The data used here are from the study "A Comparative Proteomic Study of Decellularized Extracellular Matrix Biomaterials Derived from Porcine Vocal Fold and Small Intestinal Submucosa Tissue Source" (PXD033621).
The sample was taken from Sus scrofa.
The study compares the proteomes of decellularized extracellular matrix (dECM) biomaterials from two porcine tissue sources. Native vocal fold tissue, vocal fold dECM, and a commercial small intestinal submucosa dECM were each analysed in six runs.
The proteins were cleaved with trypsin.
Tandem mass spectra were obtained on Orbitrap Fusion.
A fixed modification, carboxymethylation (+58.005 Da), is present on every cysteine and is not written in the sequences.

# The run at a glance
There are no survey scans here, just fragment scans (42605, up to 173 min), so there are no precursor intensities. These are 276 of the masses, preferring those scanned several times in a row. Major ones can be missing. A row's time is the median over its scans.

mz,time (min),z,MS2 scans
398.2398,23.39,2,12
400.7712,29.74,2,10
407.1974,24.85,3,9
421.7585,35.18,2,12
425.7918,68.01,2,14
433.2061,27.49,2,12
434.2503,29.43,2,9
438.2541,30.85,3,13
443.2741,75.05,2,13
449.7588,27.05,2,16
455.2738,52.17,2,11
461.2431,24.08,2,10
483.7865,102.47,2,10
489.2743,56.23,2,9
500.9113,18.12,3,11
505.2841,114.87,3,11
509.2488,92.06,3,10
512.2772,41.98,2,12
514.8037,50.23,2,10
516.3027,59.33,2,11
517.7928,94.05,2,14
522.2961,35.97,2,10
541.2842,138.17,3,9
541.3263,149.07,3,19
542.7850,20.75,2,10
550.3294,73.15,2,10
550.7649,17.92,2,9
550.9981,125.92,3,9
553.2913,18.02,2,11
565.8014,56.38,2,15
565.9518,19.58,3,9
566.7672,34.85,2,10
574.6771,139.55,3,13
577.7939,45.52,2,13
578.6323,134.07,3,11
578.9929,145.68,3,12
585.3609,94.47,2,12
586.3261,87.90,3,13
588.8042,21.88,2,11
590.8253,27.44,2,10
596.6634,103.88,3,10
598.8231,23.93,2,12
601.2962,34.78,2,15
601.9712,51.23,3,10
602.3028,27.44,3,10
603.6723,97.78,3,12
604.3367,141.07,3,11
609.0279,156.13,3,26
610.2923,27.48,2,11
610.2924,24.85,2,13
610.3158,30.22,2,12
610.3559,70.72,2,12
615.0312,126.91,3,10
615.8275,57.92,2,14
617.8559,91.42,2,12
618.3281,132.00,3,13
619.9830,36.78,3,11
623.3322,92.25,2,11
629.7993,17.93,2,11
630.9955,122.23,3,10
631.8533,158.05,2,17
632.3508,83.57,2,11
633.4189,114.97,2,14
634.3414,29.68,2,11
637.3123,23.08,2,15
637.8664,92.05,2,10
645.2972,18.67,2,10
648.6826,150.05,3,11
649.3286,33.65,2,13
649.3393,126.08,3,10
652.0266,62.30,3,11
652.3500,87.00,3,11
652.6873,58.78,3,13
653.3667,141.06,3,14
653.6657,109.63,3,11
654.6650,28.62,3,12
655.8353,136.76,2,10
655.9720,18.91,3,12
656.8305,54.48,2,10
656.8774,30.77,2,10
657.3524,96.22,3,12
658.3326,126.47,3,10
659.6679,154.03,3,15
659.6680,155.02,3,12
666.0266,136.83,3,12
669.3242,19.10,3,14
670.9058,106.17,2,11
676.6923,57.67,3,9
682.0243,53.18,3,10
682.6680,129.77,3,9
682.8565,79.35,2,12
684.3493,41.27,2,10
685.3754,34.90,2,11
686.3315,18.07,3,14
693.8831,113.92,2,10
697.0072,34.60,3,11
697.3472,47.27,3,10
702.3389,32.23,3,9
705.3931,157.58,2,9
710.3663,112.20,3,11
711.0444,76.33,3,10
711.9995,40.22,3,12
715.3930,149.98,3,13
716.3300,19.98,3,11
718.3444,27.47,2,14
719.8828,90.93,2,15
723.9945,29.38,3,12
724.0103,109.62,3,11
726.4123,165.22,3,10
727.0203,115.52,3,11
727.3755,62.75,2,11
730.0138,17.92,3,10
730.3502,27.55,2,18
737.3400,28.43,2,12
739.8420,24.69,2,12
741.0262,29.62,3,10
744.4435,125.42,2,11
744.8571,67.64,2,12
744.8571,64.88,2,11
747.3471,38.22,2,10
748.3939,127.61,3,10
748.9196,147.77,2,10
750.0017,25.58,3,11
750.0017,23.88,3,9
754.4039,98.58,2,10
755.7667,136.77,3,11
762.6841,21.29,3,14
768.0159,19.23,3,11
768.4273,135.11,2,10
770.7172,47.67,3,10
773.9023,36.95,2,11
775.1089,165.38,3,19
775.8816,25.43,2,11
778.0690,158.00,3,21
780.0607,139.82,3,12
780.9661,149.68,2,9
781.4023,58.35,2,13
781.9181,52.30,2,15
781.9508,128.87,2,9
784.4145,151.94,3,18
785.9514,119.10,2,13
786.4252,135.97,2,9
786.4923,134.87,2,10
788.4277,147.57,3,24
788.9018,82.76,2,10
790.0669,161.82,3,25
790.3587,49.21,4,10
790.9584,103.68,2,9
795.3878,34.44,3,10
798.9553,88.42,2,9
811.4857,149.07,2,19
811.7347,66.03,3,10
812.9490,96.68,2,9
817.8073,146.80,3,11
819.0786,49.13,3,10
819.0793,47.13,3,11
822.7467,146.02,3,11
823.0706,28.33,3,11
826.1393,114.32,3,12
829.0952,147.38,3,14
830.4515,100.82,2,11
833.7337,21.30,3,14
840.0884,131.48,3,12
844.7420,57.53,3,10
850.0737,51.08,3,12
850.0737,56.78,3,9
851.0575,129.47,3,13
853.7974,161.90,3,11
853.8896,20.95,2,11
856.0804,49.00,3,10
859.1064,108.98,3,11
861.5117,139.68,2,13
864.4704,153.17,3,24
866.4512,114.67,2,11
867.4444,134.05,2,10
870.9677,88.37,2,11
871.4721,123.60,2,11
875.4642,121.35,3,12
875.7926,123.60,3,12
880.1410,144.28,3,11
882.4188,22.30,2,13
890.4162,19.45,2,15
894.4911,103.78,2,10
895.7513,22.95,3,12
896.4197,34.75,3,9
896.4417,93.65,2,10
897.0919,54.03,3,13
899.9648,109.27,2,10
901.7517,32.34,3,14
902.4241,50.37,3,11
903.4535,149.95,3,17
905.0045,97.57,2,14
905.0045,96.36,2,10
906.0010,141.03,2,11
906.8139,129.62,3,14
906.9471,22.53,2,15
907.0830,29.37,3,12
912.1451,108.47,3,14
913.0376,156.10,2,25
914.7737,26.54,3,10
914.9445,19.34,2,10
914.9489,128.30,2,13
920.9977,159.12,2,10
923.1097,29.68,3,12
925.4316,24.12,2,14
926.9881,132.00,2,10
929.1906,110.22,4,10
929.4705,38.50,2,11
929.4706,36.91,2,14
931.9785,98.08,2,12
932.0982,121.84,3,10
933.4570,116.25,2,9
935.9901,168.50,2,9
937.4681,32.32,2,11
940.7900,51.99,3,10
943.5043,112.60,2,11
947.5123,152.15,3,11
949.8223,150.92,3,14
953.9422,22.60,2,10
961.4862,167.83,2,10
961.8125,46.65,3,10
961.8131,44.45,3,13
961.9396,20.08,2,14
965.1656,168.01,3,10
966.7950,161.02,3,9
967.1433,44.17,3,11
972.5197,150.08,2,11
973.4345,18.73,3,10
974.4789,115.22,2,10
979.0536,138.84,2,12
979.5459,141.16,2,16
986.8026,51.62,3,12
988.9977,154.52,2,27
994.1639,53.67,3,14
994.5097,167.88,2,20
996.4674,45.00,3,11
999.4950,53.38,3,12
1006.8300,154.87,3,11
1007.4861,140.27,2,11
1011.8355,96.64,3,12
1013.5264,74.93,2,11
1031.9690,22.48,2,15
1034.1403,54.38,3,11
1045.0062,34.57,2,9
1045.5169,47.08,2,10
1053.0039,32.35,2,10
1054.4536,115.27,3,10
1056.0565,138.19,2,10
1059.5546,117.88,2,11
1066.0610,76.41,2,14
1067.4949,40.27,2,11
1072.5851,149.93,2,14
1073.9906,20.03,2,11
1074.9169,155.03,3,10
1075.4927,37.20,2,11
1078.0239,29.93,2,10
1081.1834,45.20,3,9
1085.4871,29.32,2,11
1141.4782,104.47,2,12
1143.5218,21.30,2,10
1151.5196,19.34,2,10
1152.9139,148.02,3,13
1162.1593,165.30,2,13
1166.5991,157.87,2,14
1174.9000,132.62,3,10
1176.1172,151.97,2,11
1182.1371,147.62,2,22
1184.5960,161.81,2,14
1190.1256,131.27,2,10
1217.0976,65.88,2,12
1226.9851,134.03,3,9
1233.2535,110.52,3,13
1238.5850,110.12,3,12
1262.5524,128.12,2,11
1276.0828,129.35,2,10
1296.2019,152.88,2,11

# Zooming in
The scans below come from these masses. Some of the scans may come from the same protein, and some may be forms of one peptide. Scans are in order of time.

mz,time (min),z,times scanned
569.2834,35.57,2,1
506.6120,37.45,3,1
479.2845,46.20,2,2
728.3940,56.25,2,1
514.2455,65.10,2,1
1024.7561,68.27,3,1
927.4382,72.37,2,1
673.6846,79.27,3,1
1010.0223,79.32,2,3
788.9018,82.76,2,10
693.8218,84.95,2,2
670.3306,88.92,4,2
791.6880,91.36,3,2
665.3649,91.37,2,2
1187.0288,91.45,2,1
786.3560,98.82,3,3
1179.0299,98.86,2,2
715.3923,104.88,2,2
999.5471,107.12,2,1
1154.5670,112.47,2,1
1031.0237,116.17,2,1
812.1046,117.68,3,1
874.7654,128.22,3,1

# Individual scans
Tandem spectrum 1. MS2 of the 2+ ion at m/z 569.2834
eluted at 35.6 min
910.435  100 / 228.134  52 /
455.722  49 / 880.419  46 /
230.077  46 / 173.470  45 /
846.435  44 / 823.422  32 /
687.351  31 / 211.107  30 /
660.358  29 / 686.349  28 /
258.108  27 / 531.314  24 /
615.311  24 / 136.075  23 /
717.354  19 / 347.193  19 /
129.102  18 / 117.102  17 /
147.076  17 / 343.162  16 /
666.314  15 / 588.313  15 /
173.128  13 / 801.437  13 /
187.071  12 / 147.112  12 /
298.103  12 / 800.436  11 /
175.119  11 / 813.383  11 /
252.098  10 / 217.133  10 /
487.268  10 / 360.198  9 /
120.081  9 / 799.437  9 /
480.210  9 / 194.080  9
ID: VQPFSVM(ox)EGK
Assignment confidence: confident
Peaks accounted for:
147.112	y1
480.210	y4
666.314	y6
813.383	y7
910.435	y8
455.722	y8^2+
228.134	b2
129.102	y1-18
846.435	y8-64
211.107	b2-17
120.081	imm. F

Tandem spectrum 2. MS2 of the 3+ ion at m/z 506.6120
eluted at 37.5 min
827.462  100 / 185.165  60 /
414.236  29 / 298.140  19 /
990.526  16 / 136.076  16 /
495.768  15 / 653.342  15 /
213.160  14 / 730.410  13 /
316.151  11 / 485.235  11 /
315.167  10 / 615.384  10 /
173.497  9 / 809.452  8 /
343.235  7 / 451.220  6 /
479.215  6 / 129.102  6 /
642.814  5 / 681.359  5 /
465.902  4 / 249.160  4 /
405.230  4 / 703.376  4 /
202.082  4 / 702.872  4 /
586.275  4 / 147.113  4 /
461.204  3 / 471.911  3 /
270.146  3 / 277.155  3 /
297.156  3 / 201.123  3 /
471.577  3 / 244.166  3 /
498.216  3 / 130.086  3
ID: LVN(deam)SLYPDGSKPVK
Assignment confidence: probable
Peaks accounted for:
147.113	y1
343.235	y3
615.384	y6
730.410	y7
827.462	y8
414.236	y8^2+
990.526	y9
495.768	y9^2+
653.342	y12^2+
702.872	y13^2+
213.160	b2
129.102	y1-18
130.086	y1-17
809.452	y8-18
405.230	y8-18^2+
185.165	a2
201.123	internal SL
249.160	internal LY-28
277.155	internal LY
298.140	internal N(deam)SL-18
316.151	internal N(deam)SL
479.215	internal N(deam)SLY
485.235	internal PDGSK
136.076	imm. Y
703.376	y13^2+ M+1

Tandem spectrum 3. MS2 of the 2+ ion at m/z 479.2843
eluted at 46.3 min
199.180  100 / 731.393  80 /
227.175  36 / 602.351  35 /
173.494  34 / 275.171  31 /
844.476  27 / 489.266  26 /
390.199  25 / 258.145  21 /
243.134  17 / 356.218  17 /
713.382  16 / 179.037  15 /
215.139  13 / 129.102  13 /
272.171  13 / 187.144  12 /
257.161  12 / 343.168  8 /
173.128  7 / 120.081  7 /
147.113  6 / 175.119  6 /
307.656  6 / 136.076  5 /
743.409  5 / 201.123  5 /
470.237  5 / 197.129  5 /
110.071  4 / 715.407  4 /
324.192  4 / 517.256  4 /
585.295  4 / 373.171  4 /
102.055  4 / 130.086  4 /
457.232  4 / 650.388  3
ID: ILEIVDQK
Assignment confidence: confident
Peaks accounted for:
147.113	y1
275.171	y2
390.199	y3
489.266	y4
602.351	y5
731.393	y6
844.476	y7
227.175	b2
356.218	b3
129.102	y1-18
130.086	y1-17
257.161	y2-18
258.145	y2-17
373.171	y3-17
713.382	y6-18
199.180	a2
215.139	internal LE-28
243.134	internal LE
457.232	internal EIVD
102.055	imm. E

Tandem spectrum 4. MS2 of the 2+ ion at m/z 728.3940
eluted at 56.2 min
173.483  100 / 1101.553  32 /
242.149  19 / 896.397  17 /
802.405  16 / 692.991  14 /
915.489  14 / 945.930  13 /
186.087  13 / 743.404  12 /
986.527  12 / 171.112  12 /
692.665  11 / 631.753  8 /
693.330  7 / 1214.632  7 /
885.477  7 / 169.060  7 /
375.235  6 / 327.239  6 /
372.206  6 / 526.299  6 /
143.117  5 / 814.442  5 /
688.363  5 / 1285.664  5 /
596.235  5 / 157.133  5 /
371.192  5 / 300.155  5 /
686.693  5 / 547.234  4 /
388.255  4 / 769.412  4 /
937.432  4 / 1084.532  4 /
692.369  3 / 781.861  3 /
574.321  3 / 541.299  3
ID: VAAIDALNNGELQK
Assignment confidence: confident
Peaks accounted for:
388.255	y3
574.321	y5
688.363	y6
802.405	y7
915.489	y8
986.527	y9
1101.553	y10
1214.632	y11
1285.664	y12
171.112	b2
242.149	b3
541.299	b6
1084.532	y10-17
143.117	a2
300.155	internal AID
371.192	internal ELQ

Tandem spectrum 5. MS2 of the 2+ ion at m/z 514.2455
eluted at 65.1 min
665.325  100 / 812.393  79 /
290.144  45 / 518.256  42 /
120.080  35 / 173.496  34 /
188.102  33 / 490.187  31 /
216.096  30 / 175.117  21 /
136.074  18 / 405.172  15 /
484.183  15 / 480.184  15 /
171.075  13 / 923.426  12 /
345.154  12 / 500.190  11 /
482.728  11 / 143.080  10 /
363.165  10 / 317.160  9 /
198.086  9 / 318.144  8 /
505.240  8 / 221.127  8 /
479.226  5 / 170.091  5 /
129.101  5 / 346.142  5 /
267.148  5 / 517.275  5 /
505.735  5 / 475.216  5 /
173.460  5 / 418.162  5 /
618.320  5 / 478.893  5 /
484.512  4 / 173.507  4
ID: NTFFLDDR
Assignment confidence: confident
Peaks accounted for:
175.117	y1
290.144	y2
405.172	y3
518.256	y4
665.325	y5
812.393	y6
216.096	b2
363.165	b3
198.086	b2-18
345.154	b3-18
346.142	b3-17
188.102	a2
505.240	prec-18^2+
505.735	prec-17^2+
120.080	imm. F

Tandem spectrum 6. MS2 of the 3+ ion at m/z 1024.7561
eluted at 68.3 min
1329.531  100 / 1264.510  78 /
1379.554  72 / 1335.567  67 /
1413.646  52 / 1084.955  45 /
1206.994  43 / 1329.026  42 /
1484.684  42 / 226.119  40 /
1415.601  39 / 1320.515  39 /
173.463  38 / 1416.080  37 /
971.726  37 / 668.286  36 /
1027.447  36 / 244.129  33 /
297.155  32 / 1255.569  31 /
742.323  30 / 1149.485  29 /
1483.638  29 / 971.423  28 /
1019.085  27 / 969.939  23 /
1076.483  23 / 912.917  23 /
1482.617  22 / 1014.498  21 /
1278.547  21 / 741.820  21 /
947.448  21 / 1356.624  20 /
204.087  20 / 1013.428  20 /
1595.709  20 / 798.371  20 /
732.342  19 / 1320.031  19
ID: AATATEDDEDDDIDLFGSDEEEDKEAAR
Assignment confidence: confident
Peaks accounted for:
947.448	y8
1076.483	y9
1278.547	y11
1335.567	y12
668.286	y12^2+
1482.617	y13
741.820	y13^2+
1595.709	y14
798.371	y14^2+
969.939	y17^2+
1027.447	y18^2+
1084.955	y19^2+
1149.485	y20^2+
1206.994	y21^2+
1264.510	y22^2+
1329.026	y23^2+
1379.554	y24^2+
244.129	b3
1320.031	y23-18^2+
1320.515	y23-17^2+
226.119	b3-18
297.155	b4-18
1019.085	prec-17^3+
742.323	y13^2+ M+1
1329.531	y23^2+ M+1

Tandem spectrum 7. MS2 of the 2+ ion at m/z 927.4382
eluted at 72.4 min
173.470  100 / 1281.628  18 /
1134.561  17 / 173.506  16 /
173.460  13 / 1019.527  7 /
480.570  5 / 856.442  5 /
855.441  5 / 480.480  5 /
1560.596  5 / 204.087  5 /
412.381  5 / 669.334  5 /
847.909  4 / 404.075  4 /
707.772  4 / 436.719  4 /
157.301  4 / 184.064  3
ID: GQNSWFDSTQVDTVAAK
Assignment confidence: possible
Peaks accounted for:
1019.527	y10
1134.561	y11
1281.628	y12

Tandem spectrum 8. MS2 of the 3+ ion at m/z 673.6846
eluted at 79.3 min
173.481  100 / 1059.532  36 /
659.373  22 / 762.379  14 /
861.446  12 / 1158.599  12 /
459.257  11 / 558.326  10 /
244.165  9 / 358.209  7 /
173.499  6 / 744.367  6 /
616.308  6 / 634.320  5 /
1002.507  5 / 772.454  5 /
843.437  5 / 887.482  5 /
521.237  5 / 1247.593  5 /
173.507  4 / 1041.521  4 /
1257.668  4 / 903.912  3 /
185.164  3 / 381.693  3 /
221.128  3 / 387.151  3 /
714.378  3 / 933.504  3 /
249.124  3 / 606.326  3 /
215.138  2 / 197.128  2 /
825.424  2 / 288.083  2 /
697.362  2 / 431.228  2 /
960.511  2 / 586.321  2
ID: FTGSAGIQVVGDDLTVTNPK
Assignment confidence: confident
Peaks accounted for:
244.165	y2
358.209	y3
459.257	y4
558.326	y5
659.373	y6
772.454	y7
887.482	y8
1002.507	y9
1059.532	y10
1158.599	y11
1257.668	y12
249.124	b2
521.237	b6
634.320	b7
762.379	b8
861.446	b9
960.511	b10
1247.593	b13
1041.521	y10-18
616.308	b7-18
744.367	b8-18
843.437	b9-18
221.128	a2
606.326	a7
197.128	internal LT-18
215.138	internal LT
288.083	internal GDD
387.151	internal VGDD

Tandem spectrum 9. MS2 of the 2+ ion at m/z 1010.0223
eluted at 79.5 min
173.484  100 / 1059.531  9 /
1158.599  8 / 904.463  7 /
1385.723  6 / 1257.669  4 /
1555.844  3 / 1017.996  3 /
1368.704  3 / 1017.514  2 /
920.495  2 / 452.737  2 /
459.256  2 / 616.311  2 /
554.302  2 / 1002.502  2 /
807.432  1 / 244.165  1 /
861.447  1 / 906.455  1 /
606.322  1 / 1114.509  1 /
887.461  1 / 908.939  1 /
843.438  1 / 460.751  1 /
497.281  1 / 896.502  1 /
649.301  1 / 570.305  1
The same neutral mass as scan 8, at another charge and at about the same time. The peaks in common include scan 8's b9, y2, y4, y9, y10, y11 and y12.
ID: FTGSAGIQVVGDDLTVTNPK
Assignment confidence: probable
Peaks accounted for:
244.165	y2
459.256	y4
1002.502	y9
1059.531	y10
1158.599	y11
1257.669	y12
1385.723	y13
1555.844	y15
861.447	b9
1368.704	y13-17
616.311	b7-18
843.438	b9-18

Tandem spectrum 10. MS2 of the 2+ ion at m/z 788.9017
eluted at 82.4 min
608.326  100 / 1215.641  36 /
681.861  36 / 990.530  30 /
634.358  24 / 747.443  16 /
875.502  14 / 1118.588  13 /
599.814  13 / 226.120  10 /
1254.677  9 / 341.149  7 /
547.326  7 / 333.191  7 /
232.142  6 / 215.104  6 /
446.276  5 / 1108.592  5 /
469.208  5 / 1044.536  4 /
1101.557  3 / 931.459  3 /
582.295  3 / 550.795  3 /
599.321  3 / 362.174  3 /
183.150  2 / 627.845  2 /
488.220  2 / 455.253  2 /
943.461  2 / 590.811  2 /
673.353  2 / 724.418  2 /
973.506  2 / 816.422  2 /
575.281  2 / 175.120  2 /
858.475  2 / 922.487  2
ID: VDFPQDQLSTLTGR
Assignment confidence: confident
Peaks accounted for:
175.120	y1
232.142	y2
333.191	y3
446.276	y4
547.326	y5
634.358	y6
747.443	y7
875.502	y8
990.530	y9
1118.588	y10
1215.641	y11
608.326	y11^2+
681.861	y12^2+
215.104	b2
362.174	b3
943.461	b8
858.475	y8-17
973.506	y9-17
1101.557	y10-17
550.795	y10-18^2+
599.321	y11-18^2+
599.814	y11-17^2+
673.353	y12-17^2+
226.120	internal PQ
341.149	internal PQD
469.208	internal PQDQ
488.220	internal DFPQ
582.295	internal PQDQL

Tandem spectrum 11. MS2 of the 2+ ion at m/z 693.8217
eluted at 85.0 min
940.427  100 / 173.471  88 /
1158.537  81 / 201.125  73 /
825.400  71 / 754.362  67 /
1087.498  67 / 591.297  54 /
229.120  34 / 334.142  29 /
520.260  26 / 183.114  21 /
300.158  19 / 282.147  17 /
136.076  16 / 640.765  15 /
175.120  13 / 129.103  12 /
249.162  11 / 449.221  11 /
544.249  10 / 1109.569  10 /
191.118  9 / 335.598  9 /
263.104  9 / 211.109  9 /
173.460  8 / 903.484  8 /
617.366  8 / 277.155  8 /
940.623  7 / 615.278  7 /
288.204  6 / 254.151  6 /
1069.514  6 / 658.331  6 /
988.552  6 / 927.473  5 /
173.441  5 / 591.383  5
ID: EVAFDAYAACLR
Assignment confidence: confident
Peaks accounted for:
175.120	y1
288.204	y2
449.221	y3
520.260	y4
591.297	y5
754.362	y6
825.400	y7
940.427	y8
1087.498	y9
544.249	y9^2+
1158.537	y10
229.120	b2
300.158	b3
211.109	b2-18
282.147	b3-18
615.278	b6-18
201.125	a2
263.104	internal FD
334.142	internal AFD
136.076	imm. Y

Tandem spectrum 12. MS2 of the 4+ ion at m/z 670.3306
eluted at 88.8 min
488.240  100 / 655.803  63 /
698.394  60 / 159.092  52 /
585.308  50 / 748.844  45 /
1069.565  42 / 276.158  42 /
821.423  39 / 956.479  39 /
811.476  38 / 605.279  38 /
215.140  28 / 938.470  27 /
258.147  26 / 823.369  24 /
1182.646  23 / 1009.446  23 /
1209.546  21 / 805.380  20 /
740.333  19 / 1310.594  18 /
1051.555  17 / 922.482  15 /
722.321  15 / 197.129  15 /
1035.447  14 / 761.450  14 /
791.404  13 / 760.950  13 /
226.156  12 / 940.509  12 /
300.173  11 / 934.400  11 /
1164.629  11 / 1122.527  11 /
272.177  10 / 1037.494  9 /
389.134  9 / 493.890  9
ID: EIEPKPDFILWTGDDTPHVPDEK
Assignment confidence: probable
Peaks accounted for:
276.158	y2
488.240	y4
821.423	y7
922.482	y8
1037.494	y9
1209.546	y11
605.279	y11^2+
1310.594	y12
655.803	y12^2+
748.844	y13^2+
805.380	y14^2+
956.479	b8
1069.565	b9
1182.646	b10
258.147	y2-18
740.333	y13-17^2+
791.404	b7-18
938.470	b8-18
1051.555	b9-18
1164.629	b10-18
215.140	a2
197.129	internal VP
226.156	internal PK
272.177	internal LW-28
300.173	internal LW
389.134	internal TGDD
585.308	internal PKPDF
698.394	internal PKPDFI
159.092	imm. W

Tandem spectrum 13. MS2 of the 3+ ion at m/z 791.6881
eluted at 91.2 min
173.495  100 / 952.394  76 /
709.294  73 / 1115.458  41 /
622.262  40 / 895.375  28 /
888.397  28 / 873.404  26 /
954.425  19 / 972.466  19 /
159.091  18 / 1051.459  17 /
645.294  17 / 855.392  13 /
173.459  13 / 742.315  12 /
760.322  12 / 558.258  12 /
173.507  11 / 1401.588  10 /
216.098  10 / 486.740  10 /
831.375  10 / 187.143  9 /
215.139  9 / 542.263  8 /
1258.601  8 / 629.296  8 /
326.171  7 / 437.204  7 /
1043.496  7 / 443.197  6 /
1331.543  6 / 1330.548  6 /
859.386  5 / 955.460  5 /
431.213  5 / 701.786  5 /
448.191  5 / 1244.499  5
ID: LTESPCALVASQYGWSGNM(ox)ER
Assignment confidence: confident
Peaks accounted for:
622.262	y5
709.294	y6
895.375	y7
448.191	y7^2+
952.394	y8
1115.458	y9
1330.548	y11
1401.588	y12
215.139	b2
431.213	b4
760.322	b7
873.404	b8
972.466	b9
1258.601	b12
645.294	y6-64
831.375	y7-64
888.397	y8-64
1051.459	y9-64
326.171	b3-18
742.315	b7-18
855.392	b8-18
187.143	a2
216.098	internal SQ
443.197	internal PCAL
542.263	internal PCALV
159.091	imm. W
1331.543	y11 M+1

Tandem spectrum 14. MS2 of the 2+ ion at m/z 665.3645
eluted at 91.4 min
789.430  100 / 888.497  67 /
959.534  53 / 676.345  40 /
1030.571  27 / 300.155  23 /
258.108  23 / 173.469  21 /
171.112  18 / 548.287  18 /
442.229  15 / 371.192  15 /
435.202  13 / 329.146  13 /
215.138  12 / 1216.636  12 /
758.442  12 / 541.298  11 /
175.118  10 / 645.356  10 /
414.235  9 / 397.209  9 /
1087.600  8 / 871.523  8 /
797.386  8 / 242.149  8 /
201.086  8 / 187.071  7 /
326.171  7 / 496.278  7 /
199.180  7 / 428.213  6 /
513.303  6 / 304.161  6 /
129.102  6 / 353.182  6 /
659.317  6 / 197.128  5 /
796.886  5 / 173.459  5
ID: LGEAAVLQIMER
Assignment confidence: confident
Peaks accounted for:
175.118	y1
304.161	y2
435.202	y3
548.287	y4
676.345	y5
789.430	y6
888.497	y7
959.534	y8
1030.571	y9
1216.636	y11
171.112	b2
300.155	b3
371.192	b4
442.229	b5
541.298	b6
659.317	y5-17
353.182	b4-18
414.235	a5
513.303	a6
187.071	internal GE
201.086	internal EA
242.149	internal LQ
258.108	internal GEA
329.146	internal GEAA

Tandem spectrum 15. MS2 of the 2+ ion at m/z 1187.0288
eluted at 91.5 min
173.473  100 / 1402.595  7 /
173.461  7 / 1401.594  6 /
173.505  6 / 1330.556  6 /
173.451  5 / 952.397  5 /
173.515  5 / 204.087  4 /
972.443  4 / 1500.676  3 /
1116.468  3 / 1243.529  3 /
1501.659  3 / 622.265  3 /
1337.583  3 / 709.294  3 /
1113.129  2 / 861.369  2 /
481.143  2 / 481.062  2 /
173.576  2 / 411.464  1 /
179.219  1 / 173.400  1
Same neutral mass as scan 13, at another charge and at about the same time. Shared peaks include that scan's y5, y6, y8, y11 and y12.
ID: LTESPCALVASQYGWSGNM(ox)ER
Assignment confidence: probable
Peaks accounted for:
622.265	y5
709.294	y6
952.397	y8
1243.529	y10
1330.556	y11
1401.594	y12
1500.676	y13
1402.595	y12 M+1

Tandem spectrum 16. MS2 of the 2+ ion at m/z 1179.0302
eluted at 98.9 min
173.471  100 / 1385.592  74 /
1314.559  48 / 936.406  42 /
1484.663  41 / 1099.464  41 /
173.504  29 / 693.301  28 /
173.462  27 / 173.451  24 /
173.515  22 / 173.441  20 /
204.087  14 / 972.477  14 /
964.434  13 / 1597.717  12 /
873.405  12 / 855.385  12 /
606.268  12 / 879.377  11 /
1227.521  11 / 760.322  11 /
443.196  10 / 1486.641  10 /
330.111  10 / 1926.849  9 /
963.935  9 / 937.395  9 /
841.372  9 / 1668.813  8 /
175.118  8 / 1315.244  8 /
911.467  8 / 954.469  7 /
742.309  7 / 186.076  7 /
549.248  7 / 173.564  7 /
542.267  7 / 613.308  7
Relative to scan 13, the neutral mass is about 16.00 Da lighter. The peaks in common include that scan's b7, b8 and b9. Moved by the same mass: scan 13's y5 to 606.268, y6 to 693.301, y7 to 879.377, y8 to 936.406, y9 to 1099.464.
ID: LTESPCALVASQYGWSGNMER
Assignment confidence: confident
Peaks accounted for:
175.118	y1
549.248	y4
606.268	y5
693.301	y6
879.377	y7
936.406	y8
1099.464	y9
1227.521	y10
1314.559	y11
1385.592	y12
1484.663	y13
1926.849	y17
963.935	y17^2+
760.322	b7
873.405	b8
972.477	b9
742.309	b7-18
855.385	b8-18
954.469	b9-18
330.111	internal PCA
443.196	internal PCAL
542.267	internal PCALV
964.434	y17^2+ M+1

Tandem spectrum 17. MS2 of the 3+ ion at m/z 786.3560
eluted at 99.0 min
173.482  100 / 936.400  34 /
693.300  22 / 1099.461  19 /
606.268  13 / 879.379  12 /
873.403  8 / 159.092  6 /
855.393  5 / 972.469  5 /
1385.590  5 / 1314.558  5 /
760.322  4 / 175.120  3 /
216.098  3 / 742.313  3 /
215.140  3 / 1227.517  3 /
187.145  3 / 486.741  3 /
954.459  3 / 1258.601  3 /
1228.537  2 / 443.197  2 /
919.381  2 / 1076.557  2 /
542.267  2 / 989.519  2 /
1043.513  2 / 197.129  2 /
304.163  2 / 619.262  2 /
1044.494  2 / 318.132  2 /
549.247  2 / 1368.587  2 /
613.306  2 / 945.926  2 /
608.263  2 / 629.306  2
Same neutral mass as scan 16, in a different charge state and at about the same time. Shared peaks include scan 16's y5, y6, y7, y8, y9, y10, y11 and y12.
ID: LTESPCALVASQYGWSGNMER
Assignment confidence: confident
Peaks accounted for:
175.120	y1
304.163	y2
549.247	y4
606.268	y5
693.300	y6
879.379	y7
936.400	y8
1099.461	y9
1227.517	y10
1314.558	y11
1385.590	y12
215.140	b2
760.322	b7
873.403	b8
972.469	b9
1043.513	b10
1258.601	b12
919.381	y8-17
197.129	b2-18
742.313	b7-18
855.393	b8-18
954.459	b9-18
187.145	a2
216.098	internal SQ
318.132	internal TES
443.197	internal PCAL
542.267	internal PCALV
613.306	internal PCALVA
159.092	imm. W

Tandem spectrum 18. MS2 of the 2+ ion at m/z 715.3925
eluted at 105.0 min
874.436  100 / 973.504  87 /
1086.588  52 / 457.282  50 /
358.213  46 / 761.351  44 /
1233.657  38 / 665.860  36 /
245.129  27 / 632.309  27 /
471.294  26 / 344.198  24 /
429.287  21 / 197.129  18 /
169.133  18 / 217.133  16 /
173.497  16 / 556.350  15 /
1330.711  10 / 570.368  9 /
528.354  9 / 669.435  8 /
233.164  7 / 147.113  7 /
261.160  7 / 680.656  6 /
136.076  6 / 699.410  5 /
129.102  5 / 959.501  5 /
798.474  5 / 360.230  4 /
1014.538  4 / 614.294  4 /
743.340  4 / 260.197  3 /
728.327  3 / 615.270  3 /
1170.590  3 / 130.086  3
ID: VPFLVLECPNLK
Assignment confidence: confident
Peaks accounted for:
147.113	y1
260.197	y2
471.294	y4
632.309	y5
761.351	y6
874.436	y7
973.504	y8
1086.588	y9
1233.657	y10
1330.711	y11
665.860	y11^2+
197.129	b2
344.198	b3
457.282	b4
556.350	b5
669.435	b6
798.474	b7
959.501	b8
1170.590	b10
129.102	y1-18
130.086	y1-17
743.340	y6-18
169.133	a2
429.287	a4
528.354	a5
217.133	internal PF-28
233.164	internal FL-28
245.129	internal PF
261.160	internal FL
358.213	internal PFL
360.230	internal FLV
570.368	internal PFLVL
699.410	internal PFLVLE

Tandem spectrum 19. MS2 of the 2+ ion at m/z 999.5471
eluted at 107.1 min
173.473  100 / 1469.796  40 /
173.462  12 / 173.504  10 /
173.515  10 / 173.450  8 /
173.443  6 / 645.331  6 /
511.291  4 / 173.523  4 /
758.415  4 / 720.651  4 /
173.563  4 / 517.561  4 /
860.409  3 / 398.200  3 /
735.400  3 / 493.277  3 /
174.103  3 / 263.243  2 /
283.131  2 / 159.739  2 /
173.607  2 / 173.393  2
ID: LGASSLPSSVDLLLSTQPGR
Assignment confidence: possible
Peaks accounted for:
645.331	y6
758.415	y7
1469.796	y14
735.400	y14^2+
398.200	b5-18
511.291	b6-18

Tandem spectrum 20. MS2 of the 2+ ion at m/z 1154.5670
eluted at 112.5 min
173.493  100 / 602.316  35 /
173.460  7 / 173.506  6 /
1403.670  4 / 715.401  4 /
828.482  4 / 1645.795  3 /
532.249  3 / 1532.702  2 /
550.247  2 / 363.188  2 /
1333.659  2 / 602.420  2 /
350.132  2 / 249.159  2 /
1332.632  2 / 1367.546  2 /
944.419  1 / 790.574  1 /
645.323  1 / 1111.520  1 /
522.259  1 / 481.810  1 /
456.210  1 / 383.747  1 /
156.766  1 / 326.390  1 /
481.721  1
ID: IYEGSILEADCDILIPAASEK
Assignment confidence: confident
Peaks accounted for:
363.188	y3
602.316	y6
715.401	y7
828.482	y8
1332.632	y12
1403.670	y13
1532.702	y14
1645.795	y15
550.247	b5
1367.546	b12
532.249	b5-18
645.323	b6-18
249.159	a2
350.132	internal YEG
456.210	internal PAASE

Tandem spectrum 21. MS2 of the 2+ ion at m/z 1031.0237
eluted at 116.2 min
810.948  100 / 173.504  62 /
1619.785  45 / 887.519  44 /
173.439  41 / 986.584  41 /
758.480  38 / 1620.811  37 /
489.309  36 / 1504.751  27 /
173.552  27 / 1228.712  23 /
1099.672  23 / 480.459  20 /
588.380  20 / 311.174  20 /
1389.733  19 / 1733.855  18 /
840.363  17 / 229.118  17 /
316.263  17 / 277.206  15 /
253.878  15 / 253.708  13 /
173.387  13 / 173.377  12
ID: LGGTIDDCELVEGLVLTQK
Assignment confidence: confident
Peaks accounted for:
489.309	y4
588.380	y5
758.480	y7
887.519	y8
986.584	y9
1099.672	y10
1228.712	y11
1389.733	y12
1504.751	y13
1619.785	y14
311.174	b4-18
229.118	internal ID

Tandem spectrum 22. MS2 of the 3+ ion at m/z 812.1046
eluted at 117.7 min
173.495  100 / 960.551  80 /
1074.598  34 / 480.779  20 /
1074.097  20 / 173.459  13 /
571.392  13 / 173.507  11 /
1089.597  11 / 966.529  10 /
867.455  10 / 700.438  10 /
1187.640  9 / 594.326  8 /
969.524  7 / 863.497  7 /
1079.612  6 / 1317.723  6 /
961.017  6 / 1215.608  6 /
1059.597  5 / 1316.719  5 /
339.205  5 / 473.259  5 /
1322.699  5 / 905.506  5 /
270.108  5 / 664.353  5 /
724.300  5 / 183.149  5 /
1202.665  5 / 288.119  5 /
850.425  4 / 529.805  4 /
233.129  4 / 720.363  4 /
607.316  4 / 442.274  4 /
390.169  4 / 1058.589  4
ID: EGTPLQLEHLNLEPYEGLLLR
Assignment confidence: probable
Peaks accounted for:
571.392	y5
700.438	y6
863.497	y7
960.551	y8
480.779	y8^2+
1089.597	y9
1316.719	y11
1074.097	y18^2+
288.119	b3
270.108	b3-18
850.425	b8-18
1215.608	b11-17
664.353	b12-18^2+
339.205	internal PLQ
390.169	internal EPY
1074.598	y18^2+ M+1
1317.723	y11 M+1

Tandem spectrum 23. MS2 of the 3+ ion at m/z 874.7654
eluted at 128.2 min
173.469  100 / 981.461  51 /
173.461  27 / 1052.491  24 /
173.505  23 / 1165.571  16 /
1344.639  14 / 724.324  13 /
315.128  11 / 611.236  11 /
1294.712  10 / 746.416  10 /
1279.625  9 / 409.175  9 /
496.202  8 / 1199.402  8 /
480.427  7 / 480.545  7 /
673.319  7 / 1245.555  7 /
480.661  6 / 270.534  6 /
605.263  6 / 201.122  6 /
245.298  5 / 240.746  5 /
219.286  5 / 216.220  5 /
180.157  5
ID: AQDIEAGDGTTSVVIIAGSLLDSCTK
Assignment confidence: probable
Peaks accounted for:
409.175	y3
496.202	y4
611.236	y5
724.324	y6
981.461	y9
1052.491	y10
1165.571	y11
315.128	b3
1245.555	b13
1344.639	b14

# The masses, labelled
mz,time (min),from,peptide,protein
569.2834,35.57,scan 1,VQPFSVM(ox)EGK,LAMP2
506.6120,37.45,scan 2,LVN(deam)SLYPDGSKPVK,TAGLN
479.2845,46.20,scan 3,ILEIVDQK,Acid ceramidase (A0A4X1U0B9)
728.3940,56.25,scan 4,VAAIDALNNGELQK,ST13 Hsp70 interacting protein (A0A8D0VB36)
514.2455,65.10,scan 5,NTFFLDDR,Acid ceramidase (A0A4X1U0B9)
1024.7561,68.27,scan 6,AATATEDDEDDDIDLFGSDEEEDKEAAR,Elongation factor 1-delta (A0A8D0PIV5)
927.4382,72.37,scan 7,GQNSWFDSTQVDTVAAK (uncertain),"SLC3A2, if the peptide is right"
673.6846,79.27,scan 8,FTGSAGIQVVGDDLTVTNPK,phosphopyruvate hydratase (A0A4X1W8R1)
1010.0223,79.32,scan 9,FTGSAGIQVVGDDLTVTNPK,phosphopyruvate hydratase (A0A4X1W8R1)
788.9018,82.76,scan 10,VDFPQDQLSTLTGR,MDH2
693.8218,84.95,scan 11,EVAFDAYAACLR,Acid sphingomyelinase-like phosphodiesterase (A0A480YIE4)
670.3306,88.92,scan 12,EIEPKPDFILWTGDDTPHVPDEK,Acid sphingomyelinase-like phosphodiesterase (A0A480YIE4)
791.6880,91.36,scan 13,LTESPCALVASQYGWSGNM(ox)ER,HSP90B1
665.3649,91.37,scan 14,LGEAAVLQIMER,Acid sphingomyelinase-like phosphodiesterase (A0A480YIE4)
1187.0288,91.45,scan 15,LTESPCALVASQYGWSGNM(ox)ER,HSP90B1
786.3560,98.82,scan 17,LTESPCALVASQYGWSGNMER,HSP90B1
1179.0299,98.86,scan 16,LTESPCALVASQYGWSGNMER,HSP90B1
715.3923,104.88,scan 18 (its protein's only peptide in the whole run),VPFLVLECPNLK,OSTC (rests on one peptide)
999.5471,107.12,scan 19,LGASSLPSSVDLLLSTQPGR (uncertain),"SLC3A2, if the peptide is right"
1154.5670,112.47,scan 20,IYEGSILEADCDILIPAASEK,GLUD1
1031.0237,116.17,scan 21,LGGTIDDCELVEGLVLTQK,CCT4
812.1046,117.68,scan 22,EGTPLQLEHLNLEPYEGLLLR,SLC3A2
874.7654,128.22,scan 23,AQDIEAGDGTTSVVIIAGSLLDSCTK,CCT4

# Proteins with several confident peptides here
- Scans 3 and 5: 2 peptides of Acid ceramidase (A0A4X1U0B9). These scans cover residues 220-227 and 453-460 of its 522 residues.
- Scans 11, 12 and 14: 3 peptides of Acid sphingomyelinase-like phosphodiesterase (A0A480YIE4). These scans cover residues 96-130 and 435-446 of its 473 residues.
- Scans 21 and 23: 2 peptides of T-complex protein 1 subunit delta (CCT4, A0A8D0KG77). These scans cover residues 97-122 and 214-232 of its 541 residues.